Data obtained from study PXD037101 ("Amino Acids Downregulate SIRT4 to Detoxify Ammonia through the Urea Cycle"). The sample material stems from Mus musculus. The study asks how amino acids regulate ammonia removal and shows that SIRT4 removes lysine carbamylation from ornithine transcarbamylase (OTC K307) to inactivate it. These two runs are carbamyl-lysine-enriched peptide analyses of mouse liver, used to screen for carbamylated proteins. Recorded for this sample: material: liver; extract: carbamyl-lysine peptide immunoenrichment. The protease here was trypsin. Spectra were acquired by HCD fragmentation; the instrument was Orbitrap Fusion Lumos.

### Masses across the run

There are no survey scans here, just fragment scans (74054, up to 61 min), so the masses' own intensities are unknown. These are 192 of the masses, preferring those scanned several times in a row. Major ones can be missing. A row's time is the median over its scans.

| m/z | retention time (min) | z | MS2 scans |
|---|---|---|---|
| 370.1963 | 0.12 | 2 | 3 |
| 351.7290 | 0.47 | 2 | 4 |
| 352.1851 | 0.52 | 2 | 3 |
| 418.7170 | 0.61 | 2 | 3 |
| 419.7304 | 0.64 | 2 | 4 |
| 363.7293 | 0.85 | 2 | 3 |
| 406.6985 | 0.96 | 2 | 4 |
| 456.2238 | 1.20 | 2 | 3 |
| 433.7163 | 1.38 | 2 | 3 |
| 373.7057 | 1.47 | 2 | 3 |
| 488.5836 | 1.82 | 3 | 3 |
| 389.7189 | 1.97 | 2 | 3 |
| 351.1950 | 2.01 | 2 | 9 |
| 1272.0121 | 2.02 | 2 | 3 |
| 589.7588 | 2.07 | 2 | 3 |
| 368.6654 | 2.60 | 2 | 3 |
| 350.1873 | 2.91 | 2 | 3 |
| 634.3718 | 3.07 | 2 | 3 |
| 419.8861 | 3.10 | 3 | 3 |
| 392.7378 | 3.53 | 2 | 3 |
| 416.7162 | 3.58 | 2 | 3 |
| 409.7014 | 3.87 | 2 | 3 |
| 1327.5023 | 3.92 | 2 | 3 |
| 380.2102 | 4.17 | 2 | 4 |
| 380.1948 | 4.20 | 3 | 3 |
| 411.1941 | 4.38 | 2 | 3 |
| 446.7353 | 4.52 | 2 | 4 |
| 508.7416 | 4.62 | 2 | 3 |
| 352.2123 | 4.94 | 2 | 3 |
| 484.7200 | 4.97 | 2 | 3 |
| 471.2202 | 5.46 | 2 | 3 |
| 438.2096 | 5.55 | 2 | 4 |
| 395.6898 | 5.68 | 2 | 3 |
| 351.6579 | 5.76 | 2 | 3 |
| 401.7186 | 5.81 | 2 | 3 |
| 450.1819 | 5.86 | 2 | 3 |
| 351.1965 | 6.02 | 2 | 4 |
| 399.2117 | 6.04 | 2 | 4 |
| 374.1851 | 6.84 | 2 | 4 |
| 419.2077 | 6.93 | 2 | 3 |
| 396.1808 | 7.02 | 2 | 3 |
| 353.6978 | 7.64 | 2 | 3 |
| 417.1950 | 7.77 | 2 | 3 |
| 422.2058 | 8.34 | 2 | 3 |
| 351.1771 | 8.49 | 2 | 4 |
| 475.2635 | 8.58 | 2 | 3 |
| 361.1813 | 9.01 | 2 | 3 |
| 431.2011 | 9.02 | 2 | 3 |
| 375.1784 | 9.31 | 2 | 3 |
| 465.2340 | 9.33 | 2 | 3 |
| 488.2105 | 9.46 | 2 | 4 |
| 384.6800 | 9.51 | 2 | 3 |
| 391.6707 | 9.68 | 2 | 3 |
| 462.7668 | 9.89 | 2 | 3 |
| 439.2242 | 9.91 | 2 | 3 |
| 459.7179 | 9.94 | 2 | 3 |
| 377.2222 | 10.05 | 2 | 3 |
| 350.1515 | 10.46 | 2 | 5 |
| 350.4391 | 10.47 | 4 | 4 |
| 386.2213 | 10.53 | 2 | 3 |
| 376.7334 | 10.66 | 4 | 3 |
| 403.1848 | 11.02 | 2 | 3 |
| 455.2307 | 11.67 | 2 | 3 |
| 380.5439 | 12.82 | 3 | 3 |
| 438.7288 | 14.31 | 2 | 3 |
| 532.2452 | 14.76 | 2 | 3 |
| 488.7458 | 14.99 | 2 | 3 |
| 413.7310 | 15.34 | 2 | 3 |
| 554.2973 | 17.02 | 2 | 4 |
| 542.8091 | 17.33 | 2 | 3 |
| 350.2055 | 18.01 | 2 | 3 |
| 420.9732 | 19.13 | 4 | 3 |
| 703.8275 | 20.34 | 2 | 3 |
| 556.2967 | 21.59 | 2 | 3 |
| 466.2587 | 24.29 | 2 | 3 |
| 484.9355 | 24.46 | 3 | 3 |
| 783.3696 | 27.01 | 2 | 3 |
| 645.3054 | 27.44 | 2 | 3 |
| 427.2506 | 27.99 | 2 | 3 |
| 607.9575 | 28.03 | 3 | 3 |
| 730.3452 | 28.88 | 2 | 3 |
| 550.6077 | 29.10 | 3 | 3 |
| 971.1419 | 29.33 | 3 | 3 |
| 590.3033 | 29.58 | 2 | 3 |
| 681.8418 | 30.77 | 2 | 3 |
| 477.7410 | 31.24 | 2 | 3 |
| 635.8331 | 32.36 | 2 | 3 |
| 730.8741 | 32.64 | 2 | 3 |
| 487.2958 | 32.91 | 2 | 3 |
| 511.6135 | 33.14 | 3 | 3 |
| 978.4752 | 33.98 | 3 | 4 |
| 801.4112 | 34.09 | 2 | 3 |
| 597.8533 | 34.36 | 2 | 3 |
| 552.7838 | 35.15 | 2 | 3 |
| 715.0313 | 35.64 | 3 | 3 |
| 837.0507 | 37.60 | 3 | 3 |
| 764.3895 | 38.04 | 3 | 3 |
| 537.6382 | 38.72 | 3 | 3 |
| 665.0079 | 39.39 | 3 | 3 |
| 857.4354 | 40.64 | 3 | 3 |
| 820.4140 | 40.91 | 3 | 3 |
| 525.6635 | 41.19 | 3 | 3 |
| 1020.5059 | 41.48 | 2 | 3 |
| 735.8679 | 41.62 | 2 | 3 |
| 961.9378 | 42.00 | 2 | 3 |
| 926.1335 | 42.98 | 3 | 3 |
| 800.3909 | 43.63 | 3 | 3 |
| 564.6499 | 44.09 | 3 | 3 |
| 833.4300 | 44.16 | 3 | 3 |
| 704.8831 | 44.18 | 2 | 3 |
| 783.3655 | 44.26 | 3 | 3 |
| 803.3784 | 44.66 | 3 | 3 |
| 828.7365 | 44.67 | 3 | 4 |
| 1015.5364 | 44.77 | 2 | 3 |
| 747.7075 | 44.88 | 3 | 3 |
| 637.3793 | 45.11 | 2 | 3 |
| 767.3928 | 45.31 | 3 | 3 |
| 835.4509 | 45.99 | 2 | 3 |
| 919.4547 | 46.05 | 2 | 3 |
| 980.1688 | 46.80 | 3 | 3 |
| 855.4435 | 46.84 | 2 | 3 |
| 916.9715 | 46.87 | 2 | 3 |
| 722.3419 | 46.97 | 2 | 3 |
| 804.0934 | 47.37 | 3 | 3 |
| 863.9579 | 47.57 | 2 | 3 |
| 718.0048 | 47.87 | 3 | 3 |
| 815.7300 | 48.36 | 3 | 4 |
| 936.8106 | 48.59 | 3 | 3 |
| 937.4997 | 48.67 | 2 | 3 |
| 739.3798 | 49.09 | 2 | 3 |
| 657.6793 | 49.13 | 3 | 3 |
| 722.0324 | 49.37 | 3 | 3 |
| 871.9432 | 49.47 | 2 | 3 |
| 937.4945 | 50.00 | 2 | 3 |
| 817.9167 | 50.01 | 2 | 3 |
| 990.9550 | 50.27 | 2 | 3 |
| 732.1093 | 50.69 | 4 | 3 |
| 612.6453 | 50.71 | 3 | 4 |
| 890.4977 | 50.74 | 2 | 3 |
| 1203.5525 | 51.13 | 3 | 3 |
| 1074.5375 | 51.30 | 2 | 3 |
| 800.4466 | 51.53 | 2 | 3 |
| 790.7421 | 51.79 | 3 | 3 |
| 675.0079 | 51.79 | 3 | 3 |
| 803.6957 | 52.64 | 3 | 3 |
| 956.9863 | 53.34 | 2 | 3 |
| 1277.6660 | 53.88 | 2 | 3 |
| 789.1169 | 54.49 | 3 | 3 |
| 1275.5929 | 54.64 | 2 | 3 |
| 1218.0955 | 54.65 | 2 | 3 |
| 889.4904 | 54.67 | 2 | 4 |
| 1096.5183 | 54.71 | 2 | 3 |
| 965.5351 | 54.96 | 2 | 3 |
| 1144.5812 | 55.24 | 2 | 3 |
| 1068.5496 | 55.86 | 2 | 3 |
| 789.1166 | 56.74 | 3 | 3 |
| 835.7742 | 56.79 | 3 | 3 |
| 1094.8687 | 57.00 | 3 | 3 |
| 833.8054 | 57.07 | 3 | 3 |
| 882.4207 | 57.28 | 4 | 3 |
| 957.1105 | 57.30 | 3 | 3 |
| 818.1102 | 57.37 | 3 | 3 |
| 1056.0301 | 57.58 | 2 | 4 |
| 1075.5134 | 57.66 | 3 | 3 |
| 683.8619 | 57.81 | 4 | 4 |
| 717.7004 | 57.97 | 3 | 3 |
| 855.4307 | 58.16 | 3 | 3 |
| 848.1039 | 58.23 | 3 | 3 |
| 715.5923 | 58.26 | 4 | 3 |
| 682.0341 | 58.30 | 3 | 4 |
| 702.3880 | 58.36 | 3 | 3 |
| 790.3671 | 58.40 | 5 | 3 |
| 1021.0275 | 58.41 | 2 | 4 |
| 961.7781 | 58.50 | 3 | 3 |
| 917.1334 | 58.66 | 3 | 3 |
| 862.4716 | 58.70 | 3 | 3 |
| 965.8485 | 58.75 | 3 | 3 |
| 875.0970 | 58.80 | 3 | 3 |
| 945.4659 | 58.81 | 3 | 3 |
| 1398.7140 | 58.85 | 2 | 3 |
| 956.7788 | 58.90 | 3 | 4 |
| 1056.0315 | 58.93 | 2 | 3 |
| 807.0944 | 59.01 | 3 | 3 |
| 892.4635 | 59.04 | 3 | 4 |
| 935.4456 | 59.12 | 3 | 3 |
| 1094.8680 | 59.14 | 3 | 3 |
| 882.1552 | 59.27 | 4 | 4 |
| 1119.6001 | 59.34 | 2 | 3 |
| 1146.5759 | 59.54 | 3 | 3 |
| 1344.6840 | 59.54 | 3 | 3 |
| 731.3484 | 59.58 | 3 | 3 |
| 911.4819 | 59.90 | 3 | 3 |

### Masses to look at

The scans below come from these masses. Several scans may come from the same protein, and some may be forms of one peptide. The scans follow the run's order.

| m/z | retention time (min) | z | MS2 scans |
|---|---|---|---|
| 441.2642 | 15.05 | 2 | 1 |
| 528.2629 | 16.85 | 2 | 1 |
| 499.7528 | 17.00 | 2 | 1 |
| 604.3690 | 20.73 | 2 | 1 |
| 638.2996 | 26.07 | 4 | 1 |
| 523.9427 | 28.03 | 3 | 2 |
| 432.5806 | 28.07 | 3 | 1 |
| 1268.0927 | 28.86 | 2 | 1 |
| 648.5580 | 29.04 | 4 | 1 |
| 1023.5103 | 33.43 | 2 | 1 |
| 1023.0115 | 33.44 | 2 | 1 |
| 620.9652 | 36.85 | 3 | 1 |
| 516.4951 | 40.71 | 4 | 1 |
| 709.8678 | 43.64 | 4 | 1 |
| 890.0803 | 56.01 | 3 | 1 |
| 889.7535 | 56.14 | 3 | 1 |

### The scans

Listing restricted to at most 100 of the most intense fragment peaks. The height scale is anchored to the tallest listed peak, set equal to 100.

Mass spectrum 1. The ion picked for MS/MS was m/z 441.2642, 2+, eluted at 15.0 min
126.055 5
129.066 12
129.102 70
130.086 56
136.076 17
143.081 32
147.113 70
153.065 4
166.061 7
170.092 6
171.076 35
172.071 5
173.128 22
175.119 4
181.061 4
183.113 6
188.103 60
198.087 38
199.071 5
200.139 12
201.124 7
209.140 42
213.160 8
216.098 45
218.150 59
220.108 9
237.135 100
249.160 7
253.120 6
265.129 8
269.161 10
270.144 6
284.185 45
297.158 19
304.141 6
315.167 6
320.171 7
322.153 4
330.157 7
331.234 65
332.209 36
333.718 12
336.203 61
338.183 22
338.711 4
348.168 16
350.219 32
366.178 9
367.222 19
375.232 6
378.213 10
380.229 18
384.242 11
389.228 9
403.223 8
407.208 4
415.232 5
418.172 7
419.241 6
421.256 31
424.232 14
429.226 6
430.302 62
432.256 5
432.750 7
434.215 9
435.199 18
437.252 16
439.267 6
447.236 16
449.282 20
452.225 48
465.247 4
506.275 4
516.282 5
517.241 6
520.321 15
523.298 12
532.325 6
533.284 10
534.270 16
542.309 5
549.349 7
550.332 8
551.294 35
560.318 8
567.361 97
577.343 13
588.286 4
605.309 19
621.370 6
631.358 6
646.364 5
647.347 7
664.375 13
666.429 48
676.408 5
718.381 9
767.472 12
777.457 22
Candidates:
1) NTVHVLAK (prob. 0.99)
Labelled peaks:
- 237.135: internal VH
- 567.361: y5
- 129.102: y1-H2O
- 147.113: y1
- 331.234: y3
- 430.302: y4
- 336.203: internal VHV
- 188.103: a2
- 218.150: y2
- 130.086: y1-NH3
- 452.225: b4
- 666.429: y6
- 216.098: b2
- 284.185: y5 2+
- 209.140: internal VH-CO
- 198.087: b2-H2O
- 551.294: b5
- 350.219: internal HVL
- 421.256: internal HVLA
- 338.183: internal TVH
- 297.158: b3-H2O
- 435.199: b4-NH3
- 437.252: internal TVHV
- 534.270: b5-NH3
- 424.232: a4
- 664.375: b6
- 767.472: y7
- 333.718: y6 2+
- 200.139: y2-H2O
- 523.298: a5
- 384.242: y7 2+
- 533.284: b5-H2O
- 434.215: b4-H2O
- 550.332: y5-NH3
- 213.160: internal VL
- 647.347: b6-NH3
- 432.750: precursor-NH3 2+
- 320.171: internal TVH-H2O
- 201.124: y2-NH3
- 315.167: b3
- 199.071: b2-NH3
- 646.364: b6-H2O
- 432.256: precursor-H2O 2+

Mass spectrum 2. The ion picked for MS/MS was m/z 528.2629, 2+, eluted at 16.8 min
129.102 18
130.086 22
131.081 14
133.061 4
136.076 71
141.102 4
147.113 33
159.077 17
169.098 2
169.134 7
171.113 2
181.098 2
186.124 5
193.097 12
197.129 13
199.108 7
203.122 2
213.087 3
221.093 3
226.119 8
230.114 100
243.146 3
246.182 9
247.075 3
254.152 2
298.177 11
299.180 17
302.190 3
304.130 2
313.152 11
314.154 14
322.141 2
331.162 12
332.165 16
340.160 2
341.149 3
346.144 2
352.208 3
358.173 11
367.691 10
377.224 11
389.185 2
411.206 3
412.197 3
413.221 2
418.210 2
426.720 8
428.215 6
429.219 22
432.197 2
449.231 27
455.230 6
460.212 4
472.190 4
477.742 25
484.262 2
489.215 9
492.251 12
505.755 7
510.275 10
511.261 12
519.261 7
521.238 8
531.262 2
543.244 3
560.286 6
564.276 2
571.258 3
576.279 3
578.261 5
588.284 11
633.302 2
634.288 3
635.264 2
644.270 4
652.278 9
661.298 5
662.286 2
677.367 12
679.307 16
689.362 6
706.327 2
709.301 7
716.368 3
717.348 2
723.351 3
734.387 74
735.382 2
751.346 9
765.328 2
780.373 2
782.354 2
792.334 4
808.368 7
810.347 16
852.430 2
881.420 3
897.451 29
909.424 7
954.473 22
Candidates:
1) TGYGK(cam)DMVK (prob. 0.90)
Labelled peaks:
- 734.387: y6
- 136.076: imm. Y
- 147.113: y1
- 897.451: y7
- 449.231: y7 2+
- 477.742: y8 2+
- 954.473: y8
- 130.086: y1-NH3
- 129.102: y1-H2O
- 159.077: b2
- 810.347: b7
- 679.307: b6
- 131.081: a2
- 492.251: y4
- 193.097: internal GY-CO
- 677.367: y5
- 358.173: internal GK(cam)D
- 377.224: y3
- 246.182: y2
- 489.215: internal GK(cam)DM
- 521.238: internal YGK(cam)D
- 909.424: b8
- 519.261: precursor-H2O 2+
- 661.298: b6-H2O
- 792.334: b7-H2O
- 247.075: internal DM
- 881.420: a8
- 221.093: internal GY
- 716.368: y6-H2O
- 243.146: internal GK(cam)
- 340.160: b6 2+
- 782.354: a7
- 322.141: b3
- 531.262: internal K(cam)DMV
- 346.144: internal DMV
- 304.130: b3-H2O
- 662.286: b6-NH3
- 564.276: b5

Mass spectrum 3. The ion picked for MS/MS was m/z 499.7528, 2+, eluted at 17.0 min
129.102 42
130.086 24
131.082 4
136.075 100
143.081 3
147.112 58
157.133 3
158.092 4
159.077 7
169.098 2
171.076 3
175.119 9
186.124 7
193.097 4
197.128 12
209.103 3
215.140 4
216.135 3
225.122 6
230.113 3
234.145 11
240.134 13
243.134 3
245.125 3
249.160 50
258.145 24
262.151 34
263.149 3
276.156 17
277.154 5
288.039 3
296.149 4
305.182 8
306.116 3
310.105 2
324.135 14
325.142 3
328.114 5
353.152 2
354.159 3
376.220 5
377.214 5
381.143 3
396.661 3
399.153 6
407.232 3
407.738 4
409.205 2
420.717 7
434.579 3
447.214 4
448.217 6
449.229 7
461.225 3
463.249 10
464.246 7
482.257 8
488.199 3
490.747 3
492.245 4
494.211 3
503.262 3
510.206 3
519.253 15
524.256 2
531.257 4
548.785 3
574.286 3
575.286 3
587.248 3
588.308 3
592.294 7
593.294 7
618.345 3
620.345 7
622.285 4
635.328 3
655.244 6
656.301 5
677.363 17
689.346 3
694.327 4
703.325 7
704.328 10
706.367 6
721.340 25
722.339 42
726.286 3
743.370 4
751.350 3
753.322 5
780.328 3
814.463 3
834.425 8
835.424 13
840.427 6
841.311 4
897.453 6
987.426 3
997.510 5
Relative to scan 2, this peptide measures about 57.02 Da lighter. The peaks in common include that scan's b2, y1 and y4. Shifted by that mass: that scan's b6 to 622.285, b7 to 753.322, y5 to 620.345, y6 to 677.363, y7 to 840.427.
Candidates:
1) TGYGKDMVK (prob. 0.99)
Labelled peaks:
- 136.075: imm. Y
- 147.112: y1
- 129.102: y1-H2O
- 130.086: y1-NH3
- 677.363: y6
- 159.077: b2
- 620.345: y5
- 420.717: y7 2+
- 449.229: y8 2+
- 840.427: y7
- 897.453: y8
- 753.322: b7
- 492.245: y4
- 131.082: a2
- 622.285: b6
- 245.125: b5-H2O 2+
- 490.747: precursor-H2O 2+
Further peaks fit a co-eluting peptide: YIEESAASK, 2+, precursor 499.25. Ions: y2 234.145, b2 277.154, y3 305.182, y4 376.220, y5 463.249, y6 592.294, y7 721.340, y8 834.425

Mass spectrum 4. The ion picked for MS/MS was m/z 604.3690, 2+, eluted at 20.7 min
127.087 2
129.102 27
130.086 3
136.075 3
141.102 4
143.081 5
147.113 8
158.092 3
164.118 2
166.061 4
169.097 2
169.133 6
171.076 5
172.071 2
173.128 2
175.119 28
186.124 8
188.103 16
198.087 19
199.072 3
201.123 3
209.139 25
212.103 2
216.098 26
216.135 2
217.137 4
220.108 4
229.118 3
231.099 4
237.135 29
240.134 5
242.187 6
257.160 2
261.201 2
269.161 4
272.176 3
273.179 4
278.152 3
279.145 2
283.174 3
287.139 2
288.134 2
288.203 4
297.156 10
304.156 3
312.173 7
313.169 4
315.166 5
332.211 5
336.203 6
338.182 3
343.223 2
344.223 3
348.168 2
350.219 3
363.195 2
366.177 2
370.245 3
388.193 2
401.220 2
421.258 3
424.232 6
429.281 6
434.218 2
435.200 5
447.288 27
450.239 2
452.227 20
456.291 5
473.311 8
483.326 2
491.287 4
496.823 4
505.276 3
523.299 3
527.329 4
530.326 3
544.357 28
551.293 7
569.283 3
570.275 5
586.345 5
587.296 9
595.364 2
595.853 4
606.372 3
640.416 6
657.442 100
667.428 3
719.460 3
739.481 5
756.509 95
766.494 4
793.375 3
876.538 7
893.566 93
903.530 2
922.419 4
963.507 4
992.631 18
Relative to scan 1, the neutral mass is about 326.21 Da heavier. The peaks in common include scan 1's b2, b3, b4 and b5. Moved by the same mass, divided by the ion's charge: scan 1's y2 to 544.357 (y4 here), y3 to 657.442 (y5 here), y4 to 756.509 (y6 here), y5 to 893.566 (y7 here), y5 2+ to 447.288 (y7 2+ here).
Candidates:
1) NTVHVLAK(cam)LR (prob. 0.75)
2) none of these (prob. 0.25)
Labelled peaks:
- 657.442: y5
- 756.509: y6
- 893.566: y7
- 237.135: internal VH
- 175.119: y1
- 544.357: y4
- 447.288: y7 2+
- 216.098: b2
- 209.139: internal VH-CO
- 452.227: b4
- 198.087: b2-H2O
- 992.631: y8
- 188.103: a2
- 297.156: b3-H2O
- 876.538: y7-NH3
- 551.293: b5
- 640.416: y5-NH3
- 424.232: a4
- 336.203: internal VHV
- 315.166: b3
- 435.200: b4-NH3
- 739.481: y6-NH3
- 456.291: y3-NH3
- 496.823: y8 2+
- 595.853: precursor-NH3 2+
- 527.329: y4-NH3
- 288.203: y2
- 523.299: a5
- 421.258: internal HVLA
- 158.092: y1-NH3
- 338.182: internal TVH
- 350.219: internal HVL
- 370.245: y6-NH3 2+
- 199.072: b2-NH3
- 201.123: internal TV
- 434.218: b4-H2O
- 173.128: internal TV-CO
- 257.160: internal AK(cam)
- 595.364: precursor-H2O 2+
- 483.326: internal LAK(cam)L

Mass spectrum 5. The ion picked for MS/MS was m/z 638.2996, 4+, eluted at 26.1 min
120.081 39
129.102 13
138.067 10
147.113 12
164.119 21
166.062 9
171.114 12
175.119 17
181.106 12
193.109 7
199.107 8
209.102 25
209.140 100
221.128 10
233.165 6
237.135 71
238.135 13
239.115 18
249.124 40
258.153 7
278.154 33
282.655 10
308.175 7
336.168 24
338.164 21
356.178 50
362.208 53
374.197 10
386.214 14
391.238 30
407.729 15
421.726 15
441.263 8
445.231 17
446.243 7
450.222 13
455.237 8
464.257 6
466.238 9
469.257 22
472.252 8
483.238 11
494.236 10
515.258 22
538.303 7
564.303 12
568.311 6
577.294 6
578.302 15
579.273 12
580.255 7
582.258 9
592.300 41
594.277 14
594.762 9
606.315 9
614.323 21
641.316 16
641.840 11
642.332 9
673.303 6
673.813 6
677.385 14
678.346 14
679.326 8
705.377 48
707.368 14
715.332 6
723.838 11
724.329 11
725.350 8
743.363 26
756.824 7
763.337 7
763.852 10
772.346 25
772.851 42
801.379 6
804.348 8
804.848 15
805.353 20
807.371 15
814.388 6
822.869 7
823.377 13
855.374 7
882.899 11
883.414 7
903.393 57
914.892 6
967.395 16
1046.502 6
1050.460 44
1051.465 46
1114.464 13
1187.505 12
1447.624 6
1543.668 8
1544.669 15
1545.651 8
Candidates:
1) HVHAFIHTPTGTHFC(cam)EVEQM(ox)R (prob. 0.99)
Labelled peaks:
- 209.140: a2
- 237.135: b2
- 356.178: b3-H2O
- 705.377: b6
- 592.300: b5
- 120.081: imm. F
- 336.168: internal HTP
- 515.258: y4-CH4SO
- 469.257: internal HAFI
- 614.323: y5-CH4SO
- 805.353: y13 2+ iso2
- 175.119: y1
- 445.231: b4
- 967.395: y7
- 641.316: b12-H2O 2+
- 804.848: y13 2+ iso1
- 807.371: y6
- 421.726: b7 2+
- 386.214: y3-CH4SO
- 677.385: a6
- 1114.464: y8
- 564.303: a5
- 494.236: internal PTGTH
- 374.197: b3
- 804.348: y13 2+
- 455.237: internal VHAF
- 472.252: b8 2+
- 308.175: internal VHA
- 914.892: y15-NH3 2+

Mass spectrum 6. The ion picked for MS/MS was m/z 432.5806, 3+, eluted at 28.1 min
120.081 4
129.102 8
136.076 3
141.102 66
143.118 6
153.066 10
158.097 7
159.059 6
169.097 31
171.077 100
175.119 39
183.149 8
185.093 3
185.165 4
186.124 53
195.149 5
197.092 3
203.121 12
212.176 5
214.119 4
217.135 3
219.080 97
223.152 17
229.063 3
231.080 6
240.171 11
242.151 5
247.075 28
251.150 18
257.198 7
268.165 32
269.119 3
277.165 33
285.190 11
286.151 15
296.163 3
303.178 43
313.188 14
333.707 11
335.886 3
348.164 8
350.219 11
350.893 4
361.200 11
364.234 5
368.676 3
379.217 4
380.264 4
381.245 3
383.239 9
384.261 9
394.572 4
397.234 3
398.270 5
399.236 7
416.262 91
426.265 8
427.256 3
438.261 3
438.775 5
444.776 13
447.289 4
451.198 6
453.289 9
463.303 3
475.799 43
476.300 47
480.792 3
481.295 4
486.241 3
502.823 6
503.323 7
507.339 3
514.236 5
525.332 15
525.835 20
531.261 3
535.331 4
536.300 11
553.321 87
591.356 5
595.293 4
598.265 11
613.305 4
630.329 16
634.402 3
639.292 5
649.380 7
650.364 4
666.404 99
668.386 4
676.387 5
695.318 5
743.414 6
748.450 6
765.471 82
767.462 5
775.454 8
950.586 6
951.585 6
Candidates:
1) DMVK(cam)VLHIQR (prob. 0.90)
Labelled peaks:
- 666.404: y5
- 219.080: a2
- 416.262: y3
- 553.321: y4
- 765.471: y6
- 476.300: y7 2+ iso1
- 303.178: y2
- 475.799: y7 2+
- 175.119: y1
- 277.165: y4 2+
- 247.075: b2
- 251.150: internal LH
- 630.329: b5
- 525.332: y8 2+
- 286.151: y2-NH3
- 536.300: y4-NH3
- 350.219: internal VLH
- 333.707: y5 2+
- 384.261: internal VK(cam)V
- 383.239: y6 2+
- 649.380: y5-NH3
- 399.236: y3-NH3
- 748.450: y6-NH3
- 951.585: y7 iso1
- 950.586: y7
- 743.414: b6
- 364.234: internal LHI
- 242.151: internal IQ
- 514.236: b4-NH3
- 613.305: b5-NH3
- 463.303: internal VLHI
- 531.261: b4
- 229.063: b2-H2O

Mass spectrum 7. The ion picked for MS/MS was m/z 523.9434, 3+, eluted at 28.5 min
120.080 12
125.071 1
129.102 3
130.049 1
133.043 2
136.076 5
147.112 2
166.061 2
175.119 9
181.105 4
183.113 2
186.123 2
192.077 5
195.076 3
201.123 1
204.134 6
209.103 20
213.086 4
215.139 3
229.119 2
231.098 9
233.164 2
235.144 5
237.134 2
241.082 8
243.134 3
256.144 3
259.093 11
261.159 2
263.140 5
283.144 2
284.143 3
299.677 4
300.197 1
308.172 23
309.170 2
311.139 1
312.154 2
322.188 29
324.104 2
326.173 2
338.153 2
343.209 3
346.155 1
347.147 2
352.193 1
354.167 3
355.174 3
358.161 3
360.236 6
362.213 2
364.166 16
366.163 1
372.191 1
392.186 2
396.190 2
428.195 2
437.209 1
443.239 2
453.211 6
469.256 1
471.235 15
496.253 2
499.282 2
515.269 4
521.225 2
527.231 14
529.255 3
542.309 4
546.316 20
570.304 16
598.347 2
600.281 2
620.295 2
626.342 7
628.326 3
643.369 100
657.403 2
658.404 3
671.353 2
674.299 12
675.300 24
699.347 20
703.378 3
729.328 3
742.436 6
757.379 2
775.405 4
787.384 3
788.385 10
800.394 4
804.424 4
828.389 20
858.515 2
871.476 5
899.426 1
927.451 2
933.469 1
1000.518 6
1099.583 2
Candidates:
1) AHVYVEEVPWK(cam)R (prob. 0.90)
Labelled peaks:
- 643.369: y4
- 322.188: y4 2+
- 308.172: b3
- 828.389: b7
- 209.103: b2
- 546.316: y3
- 699.347: b6
- 570.304: b5
- 471.235: b4
- 259.093: internal EE
- 231.098: internal EE-CO
- 175.119: y1
- 241.082: internal EE-H2O
- 626.342: y4-NH3
- 742.436: y5
- 360.236: y2
- 1000.518: y7
- 871.476: y6
- 235.144: internal VY-CO
- 263.140: internal VY
- 136.076: imm. Y
- 542.309: a5
- 800.394: a7
- 343.209: y2-NH3
- 358.161: internal VEE
- 1099.583: y8
- 443.239: a4
- 326.173: internal EVP
- 671.353: a6
- 237.134: internal HV
- 521.225: internal YVEE
- 229.119: internal VE
- 927.451: b8
- 469.256: internal PWK(cam)
- 201.123: internal VE-CO

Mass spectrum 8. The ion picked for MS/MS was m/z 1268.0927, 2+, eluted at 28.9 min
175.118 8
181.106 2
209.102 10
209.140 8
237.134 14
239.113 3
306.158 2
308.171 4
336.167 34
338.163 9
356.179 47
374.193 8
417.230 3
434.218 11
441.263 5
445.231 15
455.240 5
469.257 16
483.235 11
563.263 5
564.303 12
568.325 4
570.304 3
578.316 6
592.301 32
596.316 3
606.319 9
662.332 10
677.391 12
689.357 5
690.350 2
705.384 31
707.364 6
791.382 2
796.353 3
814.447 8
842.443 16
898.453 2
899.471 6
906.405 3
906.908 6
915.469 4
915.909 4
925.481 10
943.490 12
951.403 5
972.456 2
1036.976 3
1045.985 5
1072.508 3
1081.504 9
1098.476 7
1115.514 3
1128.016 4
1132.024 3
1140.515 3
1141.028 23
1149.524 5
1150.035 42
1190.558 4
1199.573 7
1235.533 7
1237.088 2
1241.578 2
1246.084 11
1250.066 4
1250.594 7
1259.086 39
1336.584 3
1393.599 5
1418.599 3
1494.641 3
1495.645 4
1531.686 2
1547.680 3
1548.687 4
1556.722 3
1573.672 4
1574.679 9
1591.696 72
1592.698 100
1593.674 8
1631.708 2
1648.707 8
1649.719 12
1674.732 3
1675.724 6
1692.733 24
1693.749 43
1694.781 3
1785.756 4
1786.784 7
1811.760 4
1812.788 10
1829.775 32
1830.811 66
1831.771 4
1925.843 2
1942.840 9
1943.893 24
Candidates:
1) HVHAFIHTPTGTHFC(cam)EVEQMR at M+1 (prob. 0.99)
Labelled peaks:
- 1592.698: y13 iso1
- 1591.696: y13
- 356.179: b3-H2O
- 1693.749: y14 iso1
- 1150.035: y19 2+ iso1
- 1259.086: precursor-NH3 2+
- 336.167: internal HTP
- 592.301: b5
- 1829.775: y15
- 705.384: b6
- 1692.733: y14
- 1141.028: y19-NH3 2+
- 842.443: b7
- 469.257: internal HAFI
- 445.231: b4
- 237.134: b2
- 564.303: a5
- 677.391: a6
- 943.490: b8
- 434.218: y3
- 662.332: y5
- 925.481: b8-H2O
- 1812.788: y15-NH3
- 209.102: internal HA
- 1574.679: y13-NH3
- 814.447: a7
- 374.193: b3
- 175.118: y1
- 209.140: a2
- 1098.476: y8
- 1235.533: y9
- 906.908: y15-NH3 2+
- 1675.724: y14-NH3
- 1393.599: y11
- 951.403: y7
- 1149.524: y19 2+
- 563.263: y4
- 455.240: internal VHAF
- 1573.672: y13-H2O
- 308.171: internal VHA
- 1190.558: y20-NH3 2+
- 1495.645: y12 iso1
- 1140.515: y19-H2O 2+
- 1494.641: y12
- 1072.508: y18-NH3 2+
- 1036.976: y17-NH3 2+
- 1674.732: y14-H2O
- 239.113: internal HT
- 796.353: y13 2+
- 1336.584: y10
- 906.405: y15-H2O 2+
- 791.382: y6
- 1925.843: y16-NH3
- 306.158: y2

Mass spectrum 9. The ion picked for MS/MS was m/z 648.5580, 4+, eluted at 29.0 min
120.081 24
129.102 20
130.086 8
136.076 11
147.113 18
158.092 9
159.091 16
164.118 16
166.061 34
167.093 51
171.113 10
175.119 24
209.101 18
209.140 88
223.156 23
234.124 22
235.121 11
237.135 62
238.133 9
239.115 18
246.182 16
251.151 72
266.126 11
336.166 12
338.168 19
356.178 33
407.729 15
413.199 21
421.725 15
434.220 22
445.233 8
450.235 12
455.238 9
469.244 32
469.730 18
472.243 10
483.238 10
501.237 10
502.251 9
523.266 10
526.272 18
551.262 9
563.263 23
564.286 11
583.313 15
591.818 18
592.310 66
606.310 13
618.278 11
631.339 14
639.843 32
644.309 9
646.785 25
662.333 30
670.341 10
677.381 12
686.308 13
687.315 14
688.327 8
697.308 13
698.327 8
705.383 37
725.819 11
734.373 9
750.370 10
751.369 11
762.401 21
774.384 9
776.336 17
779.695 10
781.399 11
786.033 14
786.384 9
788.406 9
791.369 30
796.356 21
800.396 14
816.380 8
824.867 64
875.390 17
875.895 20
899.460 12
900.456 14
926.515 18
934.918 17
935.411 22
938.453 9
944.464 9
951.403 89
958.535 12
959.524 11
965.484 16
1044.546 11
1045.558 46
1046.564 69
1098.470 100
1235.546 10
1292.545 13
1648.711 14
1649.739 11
Relative to scan 5, the neutral mass is about 41.03 Da heavier. The peaks in common include scan 5's b2, b4, b5, b6, b7 2+, b8 2+ and y1. Moved by the same mass, divided by the ion's charge: scan 5's y13 2+ to 824.867.
Candidates:
1) HVHAFIHTPTGTH(cam)FC(cam)EVEQMR (prob. 0.75)
2) none of these (prob. 0.25)
Labelled peaks:
- 1098.470: y8
- 951.403: y7
- 209.140: a2
- 251.151: internal IH
- 592.310: b5
- 824.867: y13 2+
- 237.135: b2
- 705.383: b6
- 356.178: b3-H2O
- 791.369: y6
- 662.333: y5
- 646.785: y9 2+
- 175.119: y1
- 120.081: imm. F
- 223.156: internal IH-CO
- 563.263: y4
- 935.411: y15-NH3 2+
- 434.220: y3
- 875.895: y14 2+ iso1
- 209.101: y3-NH3 2+
- 239.115: internal HT
- 875.390: y14 2+
- 776.336: y12 2+
- 934.918: y15-H2O 2+
- 421.725: b7 2+
- 1648.711: y13
- 697.308: y10 2+
- 1292.545: y9
- 336.166: internal HTP
- 725.819: y11 2+
- 472.243: b8 2+
- 455.238: internal VHAF
- 644.309: precursor-NH3 4+
- 551.262: internal PTGTH(cam)
- 158.092: y1-NH3
- 698.327: internal PTGTH(cam)F
- 445.233: b4

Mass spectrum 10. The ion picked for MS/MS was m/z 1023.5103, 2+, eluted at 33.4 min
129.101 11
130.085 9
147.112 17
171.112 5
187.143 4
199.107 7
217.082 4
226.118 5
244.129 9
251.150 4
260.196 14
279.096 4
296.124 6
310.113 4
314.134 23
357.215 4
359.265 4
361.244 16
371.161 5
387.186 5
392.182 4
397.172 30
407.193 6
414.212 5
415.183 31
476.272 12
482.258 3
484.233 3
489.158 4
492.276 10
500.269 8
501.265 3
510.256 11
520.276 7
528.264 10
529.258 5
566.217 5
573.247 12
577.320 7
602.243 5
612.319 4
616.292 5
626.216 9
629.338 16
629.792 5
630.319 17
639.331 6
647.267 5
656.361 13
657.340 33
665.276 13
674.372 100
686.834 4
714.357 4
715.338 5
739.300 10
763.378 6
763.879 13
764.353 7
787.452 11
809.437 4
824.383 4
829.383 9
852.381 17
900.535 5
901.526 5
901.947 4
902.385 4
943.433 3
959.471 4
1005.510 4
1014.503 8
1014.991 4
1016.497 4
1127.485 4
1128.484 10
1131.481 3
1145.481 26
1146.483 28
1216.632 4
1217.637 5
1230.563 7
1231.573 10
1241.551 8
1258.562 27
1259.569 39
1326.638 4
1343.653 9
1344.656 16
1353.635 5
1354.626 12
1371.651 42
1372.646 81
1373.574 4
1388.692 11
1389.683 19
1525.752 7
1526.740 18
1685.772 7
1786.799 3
Candidates:
1) KDYLHGDNSDIIPTDTIK at M+1 (prob. 0.70)
2) none of these (prob. 0.30)
Labelled peaks:
- 674.372: y6
- 1372.646: b12 iso1
- 1371.651: b12
- 1259.569: b11 iso1
- 657.340: b5
- 415.183: internal PTDT
- 1146.483: b10 iso1
- 1258.562: b11
- 1145.481: b10
- 314.134: internal PTD
- 1389.683: y13 iso1
- 147.112: y1
- 629.338: a5
- 361.244: y3
- 1344.656: a12 iso1
- 260.196: y2
- 763.879: y14 2+ iso1
- 656.361: y6-H2O
- 1354.626: b12-NH3
- 573.247: b10 2+
- 476.272: y4
- 787.452: y7
- 1388.692: y13
- 129.101: y1-H2O
- 528.264: internal PTDTI
- 1128.484: b10-H2O iso1
- 130.085: y1-NH3
- 829.383: b7
- 244.129: b2
- 1343.653: a12
- 1014.503: precursor-NH3 2+
- 1241.551: b11-NH3
- 199.107: internal PT
- 520.276: b4
- 1525.752: y14
- 577.320: y5
- 763.378: y14 2+
- 407.193: b3
- 296.124: internal PTD-H2O
- 639.331: b5-H2O
- 1217.637: y11 iso1
- 900.535: y8
- 629.792: b11 2+
- 414.212: internal YLH
- 1353.635: b12-H2O
- 226.118: b2-H2O
- 171.112: internal PT-CO
- 251.150: internal LH
- 714.357: b6
- 392.182: internal DYL
- 1216.632: y11
- 217.082: internal TD
- 1127.485: b10-H2O
- 310.113: internal HGD
- 279.096: internal DY
- 943.433: b8

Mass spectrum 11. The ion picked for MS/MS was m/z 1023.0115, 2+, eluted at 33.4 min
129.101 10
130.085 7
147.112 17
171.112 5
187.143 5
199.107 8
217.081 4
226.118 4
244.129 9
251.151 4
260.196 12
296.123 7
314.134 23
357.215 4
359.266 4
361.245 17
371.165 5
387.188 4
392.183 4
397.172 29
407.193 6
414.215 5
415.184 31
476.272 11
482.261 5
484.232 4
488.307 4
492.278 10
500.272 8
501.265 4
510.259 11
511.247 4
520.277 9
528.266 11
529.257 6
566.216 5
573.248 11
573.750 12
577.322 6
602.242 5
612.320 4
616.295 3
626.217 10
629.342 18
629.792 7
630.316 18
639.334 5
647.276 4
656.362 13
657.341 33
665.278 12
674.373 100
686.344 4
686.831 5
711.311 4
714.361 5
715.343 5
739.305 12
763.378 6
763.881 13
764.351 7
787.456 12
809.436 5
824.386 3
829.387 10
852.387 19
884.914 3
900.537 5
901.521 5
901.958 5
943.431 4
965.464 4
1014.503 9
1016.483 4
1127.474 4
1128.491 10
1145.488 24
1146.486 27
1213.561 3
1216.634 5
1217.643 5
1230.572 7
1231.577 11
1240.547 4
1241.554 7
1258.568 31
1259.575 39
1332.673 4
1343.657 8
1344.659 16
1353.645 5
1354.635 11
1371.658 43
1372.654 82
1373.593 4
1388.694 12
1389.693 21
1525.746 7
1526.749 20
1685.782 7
Candidates:
1) KDYLHGDNSDIIPTDTIK (prob. 0.99)
Labelled peaks:
- 674.373: y6
- 1371.658: b12
- 1259.575: b11 iso1
- 657.341: b5
- 1258.568: b11
- 415.184: internal PTDT
- 1146.486: b10 iso1
- 1145.488: b10
- 314.134: internal PTD
- 629.342: a5
- 147.112: y1
- 361.245: y3
- 656.362: y6-H2O
- 573.750: b10 2+ iso1
- 1388.694: y13
- 787.456: y7
- 260.196: y2
- 1354.635: b12-NH3
- 476.272: y4
- 528.266: internal PTDTI
- 573.248: b10 2+
- 129.101: y1-H2O
- 829.387: b7
- 244.129: b2
- 1014.503: precursor-NH3 2+
- 520.277: b4
- 199.107: internal PT
- 1343.657: a12
- 1525.746: y14
- 1241.554: b11-NH3
- 130.085: y1-NH3
- 296.123: internal PTD-H2O
- 1230.572: a11
- 629.792: b11 2+
- 577.322: y5
- 763.378: y14 2+
- 407.193: b3
- 1217.643: y11 iso1
- 900.537: y8
- 1216.634: y11
- 414.215: internal YLH
- 639.334: b5-H2O
- 171.112: internal PT-CO
- 714.361: b6
- 1353.645: b12-H2O
- 226.118: b2-H2O
- 1240.547: b11-H2O
- 943.431: b8
- 1127.474: b10-H2O
- 686.344: b12 2+
- 217.081: internal TD
- 392.183: internal DYL
- 251.151: internal LH
- 884.914: b16-NH3 2+

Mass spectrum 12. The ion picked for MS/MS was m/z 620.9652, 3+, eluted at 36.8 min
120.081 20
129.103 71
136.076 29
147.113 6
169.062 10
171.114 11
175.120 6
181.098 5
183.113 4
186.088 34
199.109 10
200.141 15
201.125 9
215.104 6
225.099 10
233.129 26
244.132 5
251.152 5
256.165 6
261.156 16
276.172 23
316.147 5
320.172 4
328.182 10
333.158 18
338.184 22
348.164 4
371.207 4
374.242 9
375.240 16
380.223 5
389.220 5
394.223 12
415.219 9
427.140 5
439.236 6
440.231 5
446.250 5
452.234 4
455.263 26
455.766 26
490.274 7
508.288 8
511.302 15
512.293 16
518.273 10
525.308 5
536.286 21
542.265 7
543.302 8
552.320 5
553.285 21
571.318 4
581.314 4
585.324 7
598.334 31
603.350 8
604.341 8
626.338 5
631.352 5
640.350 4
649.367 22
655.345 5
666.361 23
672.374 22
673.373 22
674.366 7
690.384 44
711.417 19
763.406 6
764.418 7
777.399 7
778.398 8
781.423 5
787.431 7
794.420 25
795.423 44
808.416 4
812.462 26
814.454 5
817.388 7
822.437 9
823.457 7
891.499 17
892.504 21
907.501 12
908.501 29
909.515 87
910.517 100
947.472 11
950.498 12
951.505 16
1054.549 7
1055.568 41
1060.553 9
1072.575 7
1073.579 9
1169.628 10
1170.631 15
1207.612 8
Candidates:
1) NIC(cam)EHFLSSFNHVTR (prob. 0.90)
Labelled peaks:
- 276.172: y2
- 120.081: imm. F
- 375.240: y3
- 512.293: y4
- 200.141: a2
- 947.472: y8
- 1060.553: y9
- 1207.612: y10
- 817.388: y13 2+
- 175.120: y1
- 626.338: y5

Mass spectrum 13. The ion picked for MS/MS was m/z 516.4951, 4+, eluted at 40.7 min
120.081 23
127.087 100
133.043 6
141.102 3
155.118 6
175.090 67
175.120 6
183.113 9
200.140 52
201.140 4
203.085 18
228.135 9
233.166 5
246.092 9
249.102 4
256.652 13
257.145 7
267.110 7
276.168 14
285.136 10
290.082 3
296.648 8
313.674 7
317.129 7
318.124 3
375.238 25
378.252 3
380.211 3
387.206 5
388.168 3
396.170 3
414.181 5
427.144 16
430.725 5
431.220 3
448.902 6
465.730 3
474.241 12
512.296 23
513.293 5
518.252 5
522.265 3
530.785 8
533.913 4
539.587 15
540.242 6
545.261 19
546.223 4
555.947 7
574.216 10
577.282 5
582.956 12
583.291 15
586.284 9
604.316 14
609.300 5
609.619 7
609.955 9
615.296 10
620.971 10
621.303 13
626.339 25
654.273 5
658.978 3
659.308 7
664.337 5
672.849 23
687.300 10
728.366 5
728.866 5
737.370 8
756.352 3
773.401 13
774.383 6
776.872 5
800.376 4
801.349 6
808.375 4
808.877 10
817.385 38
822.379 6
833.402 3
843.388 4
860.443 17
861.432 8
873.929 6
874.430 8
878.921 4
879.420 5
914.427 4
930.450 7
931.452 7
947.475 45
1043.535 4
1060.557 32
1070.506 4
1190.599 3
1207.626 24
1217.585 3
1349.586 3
Against scan 12, this peptide measures about 202.08 Da heavier. Shared peaks include scan 12's y2, y3, y4, y5, y8, y9, y10 and y13 2+.
Candidates:
1) AMNIC(cam)EHFLSSFNHVTR (prob. 0.99)
Labelled peaks:
- 175.090: a2
- 200.140: internal NI-CO
- 947.475: y8
- 817.385: y13 2+
- 1060.557: y9
- 626.339: y5
- 375.238: y3
- 1207.626: y10
- 512.296: y4
- 672.849: y11 2+
- 120.081: imm. F
- 545.261: y13 3+
- 203.085: b2
- 860.443: y7
- 427.144: internal C(cam)EH
- 583.291: y14 3+ iso1
- 604.316: y10 2+
- 276.168: y2
- 256.652: y4 2+
- 621.303: y15 3+ iso1
- 773.401: y6
- 474.241: y8 2+
- 582.956: y14 3+
- 620.971: y15 3+
- 285.136: internal HF
- 808.877: y13-NH3 2+
- 228.135: internal NI
- 246.092: internal MN
- 737.370: y12 2+
- 530.785: y9 2+
- 874.430: y14 2+ iso1
- 267.110: internal EH
- 313.674: y5 2+
- 931.452: y8-NH3 iso1
- 317.129: b3
- 930.450: y8-NH3
- 175.120: y1
- 448.902: y11 3+
- 133.043: imm. C(cam)
- 873.929: y14 2+
- 430.725: y7 2+
- 414.181: internal EHF
- 387.206: y6 2+
- 728.866: y12-NH3 2+
- 728.366: y12-H2O 2+
- 664.337: y11-NH3 2+
- 1043.535: y9-NH3
- 808.375: y13-H2O 2+
- 290.082: internal C(cam)E
- 388.168: internal NIC(cam)
- 1190.599: y10-NH3
- 522.265: y9-NH3 2+
- 465.730: y8-NH3 2+
- 396.170: internal EHF-H2O

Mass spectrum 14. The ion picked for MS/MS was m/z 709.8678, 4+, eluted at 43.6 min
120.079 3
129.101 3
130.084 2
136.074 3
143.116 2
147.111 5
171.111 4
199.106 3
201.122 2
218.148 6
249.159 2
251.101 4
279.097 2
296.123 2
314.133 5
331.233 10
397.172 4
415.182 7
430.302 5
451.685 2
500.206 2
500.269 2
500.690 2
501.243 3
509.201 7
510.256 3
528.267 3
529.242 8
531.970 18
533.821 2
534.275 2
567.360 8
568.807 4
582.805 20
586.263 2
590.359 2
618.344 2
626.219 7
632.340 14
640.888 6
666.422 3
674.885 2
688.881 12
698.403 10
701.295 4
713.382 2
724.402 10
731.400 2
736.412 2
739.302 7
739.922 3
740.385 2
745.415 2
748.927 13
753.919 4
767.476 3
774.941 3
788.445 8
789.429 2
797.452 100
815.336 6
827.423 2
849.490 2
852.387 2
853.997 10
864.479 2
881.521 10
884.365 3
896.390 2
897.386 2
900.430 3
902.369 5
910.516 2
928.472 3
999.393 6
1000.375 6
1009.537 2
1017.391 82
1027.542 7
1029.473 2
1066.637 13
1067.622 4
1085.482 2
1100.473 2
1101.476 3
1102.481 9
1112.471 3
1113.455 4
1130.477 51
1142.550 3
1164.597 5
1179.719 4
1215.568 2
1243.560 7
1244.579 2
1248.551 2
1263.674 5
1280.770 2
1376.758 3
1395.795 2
Against scan 1, this peptide measures about 1954.93 Da heavier. Shared peaks include that scan's y1, y2, y3, y4, y5, y6 and y7.
Candidates:
1) DYLHGDNSDIIPTDTIK(cam)NTVHVLAK (prob. 0.90)
Labelled peaks:
- 797.452: y14 2+
- 1017.391: b9
- 1130.477: b10
- 531.970: y14 3+
- 1066.637: y9
- 748.927: y13 2+
- 698.403: y12 2+
- 331.233: y3
- 853.997: y15 2+
- 881.521: y8
- 1102.481: a10
- 788.445: y14-H2O 2+
- 567.360: y5
- 529.242: b4
- 1243.560: b11
- 415.182: internal PTDT
- 509.201: b9 2+
- 640.888: y11 2+
- 218.148: y2
- 1000.375: b9-NH3
- 815.336: b7
- 999.393: b9-H2O
- 314.133: internal PTD
- 430.302: y4
- 902.369: b8
- 147.111: y1
- 251.101: a2
- 701.295: b6
- 171.111: internal PT-CO
- 1113.455: b10-NH3
- 1179.719: y10
- 767.476: y7
- 129.101: y1-H2O
- 528.267: internal PTDTI
- 136.074: imm. Y
- 1112.471: b10-H2O
- 666.422: y6
- 501.243: a4
- 884.365: b8-H2O
- 739.922: y13-H2O 2+
- 199.106: internal PT
- 1280.770: y11
- 451.685: b8 2+
- 533.821: y9 2+
- 586.263: b5
- 713.382: internal PTDTIK(cam)
- 279.097: b2
- 500.690: b9-NH3 2+
- 201.122: y2-NH3
- 1395.795: y12
- 590.359: y10 2+
- 296.123: internal PTD-H2O
- 130.084: y1-NH3
- 1215.568: a11

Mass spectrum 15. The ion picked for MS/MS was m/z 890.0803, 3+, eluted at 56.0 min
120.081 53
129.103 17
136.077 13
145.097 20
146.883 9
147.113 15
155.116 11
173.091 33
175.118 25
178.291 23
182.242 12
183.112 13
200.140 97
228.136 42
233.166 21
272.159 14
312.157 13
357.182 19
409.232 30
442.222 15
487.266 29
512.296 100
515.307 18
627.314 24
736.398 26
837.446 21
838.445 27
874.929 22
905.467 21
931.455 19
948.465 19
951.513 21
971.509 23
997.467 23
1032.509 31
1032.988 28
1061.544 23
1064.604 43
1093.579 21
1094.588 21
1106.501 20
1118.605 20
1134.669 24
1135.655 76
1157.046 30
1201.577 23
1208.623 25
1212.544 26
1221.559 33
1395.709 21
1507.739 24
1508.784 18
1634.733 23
Candidates:
1) NIETFAMNIC(cam)EHFLSSFN(deam)HVTR (prob. 0.90)
Labelled peaks:
- 512.296: y4
- 200.140: a2
- 120.081: imm. F
- 228.136: b2
- 1212.544: y20-NH3 2+
- 175.118: y1
- 1208.623: y10
- 627.314: y5
- 1061.544: y9
- 1634.733: y13
- 948.465: y8
- 357.182: b3
- 931.455: y15 2+

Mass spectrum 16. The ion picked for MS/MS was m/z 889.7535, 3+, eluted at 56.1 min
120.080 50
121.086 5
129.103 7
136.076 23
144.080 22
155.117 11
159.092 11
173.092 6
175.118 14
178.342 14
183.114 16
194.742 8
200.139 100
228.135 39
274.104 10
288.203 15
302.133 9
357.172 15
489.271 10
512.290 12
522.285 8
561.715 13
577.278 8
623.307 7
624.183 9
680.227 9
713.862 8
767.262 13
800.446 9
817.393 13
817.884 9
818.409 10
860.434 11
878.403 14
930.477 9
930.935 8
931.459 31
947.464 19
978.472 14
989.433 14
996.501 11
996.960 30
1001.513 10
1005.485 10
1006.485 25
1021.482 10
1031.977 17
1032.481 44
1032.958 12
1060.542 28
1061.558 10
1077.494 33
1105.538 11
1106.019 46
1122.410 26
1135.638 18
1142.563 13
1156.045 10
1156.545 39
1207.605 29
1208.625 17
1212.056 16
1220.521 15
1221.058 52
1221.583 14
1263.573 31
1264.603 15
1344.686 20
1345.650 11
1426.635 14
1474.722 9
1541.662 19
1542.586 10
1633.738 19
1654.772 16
Compared with scan 15, this peptide measures about 0.98 Da lighter. The peaks in common include that scan's b2, b3, y1 and y4. Shifted by that mass: scan 15's y8 to 947.464, y9 to 1060.542, y13 to 1633.738.
Candidates:
1) NIETFAMNIC(cam)EHFLSSFNHVTR (prob. 0.99)
Labelled peaks:
- 200.139: a2
- 120.080: imm. F
- 228.135: b2
- 1207.605: y10
- 1060.542: y9
- 1344.686: y11
- 947.464: y8
- 1633.738: y13
- 1031.977: y17 2+
- 1212.056: y20-NH3 2+
- 357.172: b3
- 175.118: y1
- 817.393: y13 2+
- 512.290: y4
- 1105.538: y18 2+
- 860.434: y7
- 1156.045: y19 2+
- 930.935: y15 2+
- 121.086: imm. F iso1

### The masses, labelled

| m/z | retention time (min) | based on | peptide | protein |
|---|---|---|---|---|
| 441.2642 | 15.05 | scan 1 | NTVHVLAK | Uox |
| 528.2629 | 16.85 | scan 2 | TGYGK(cam)DMVK | Uox |
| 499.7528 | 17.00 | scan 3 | TGYGKDMVK | Uox |
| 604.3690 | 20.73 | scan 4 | NTVHVLAK(cam)LR (uncertain) | Uox, if the peptide is right |
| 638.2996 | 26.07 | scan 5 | HVHAFIHTPTGTHFC(cam)EVEQM(ox)R | Uox |
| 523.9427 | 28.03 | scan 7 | AHVYVEEVPWK(cam)R | Uox |
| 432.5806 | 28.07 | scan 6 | DMVK(cam)VLHIQR | Uox |
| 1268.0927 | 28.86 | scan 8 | HVHAFIHTPTGTHFC(cam)EVEQMR at M+1 | Uox |
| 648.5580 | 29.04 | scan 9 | HVHAFIHTPTGTH(cam)FC(cam)EVEQMR (uncertain) | Uox, if the peptide is right |
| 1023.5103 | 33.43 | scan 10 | KDYLHGDNSDIIPTDTIK at M+1 (uncertain) | Uox, if the peptide is right |
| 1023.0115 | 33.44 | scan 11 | KDYLHGDNSDIIPTDTIK | Uox |
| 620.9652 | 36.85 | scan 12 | NIC(cam)EHFLSSFNHVTR | Uox |
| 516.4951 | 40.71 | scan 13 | AMNIC(cam)EHFLSSFNHVTR | Uox |
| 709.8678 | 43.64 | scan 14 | DYLHGDNSDIIPTDTIK(cam)NTVHVLAK | Uox |
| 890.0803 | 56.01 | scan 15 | NIETFAMNIC(cam)EHFLSSFN(deam)HVTR | Uox |
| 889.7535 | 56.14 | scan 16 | NIETFAMNIC(cam)EHFLSSFNHVTR | Uox |

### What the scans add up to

- Scans 1, 2, 3, 5, 6, 7, 8, 11, 12, 13, 14, 15 and 16: 10 peptides of Uricase (Uox, P25688). These scans cover residues 19-33, 55-80, 86-119 and 127-147 of its 303 residues. Scans 4, 9 and 10 may belong here too.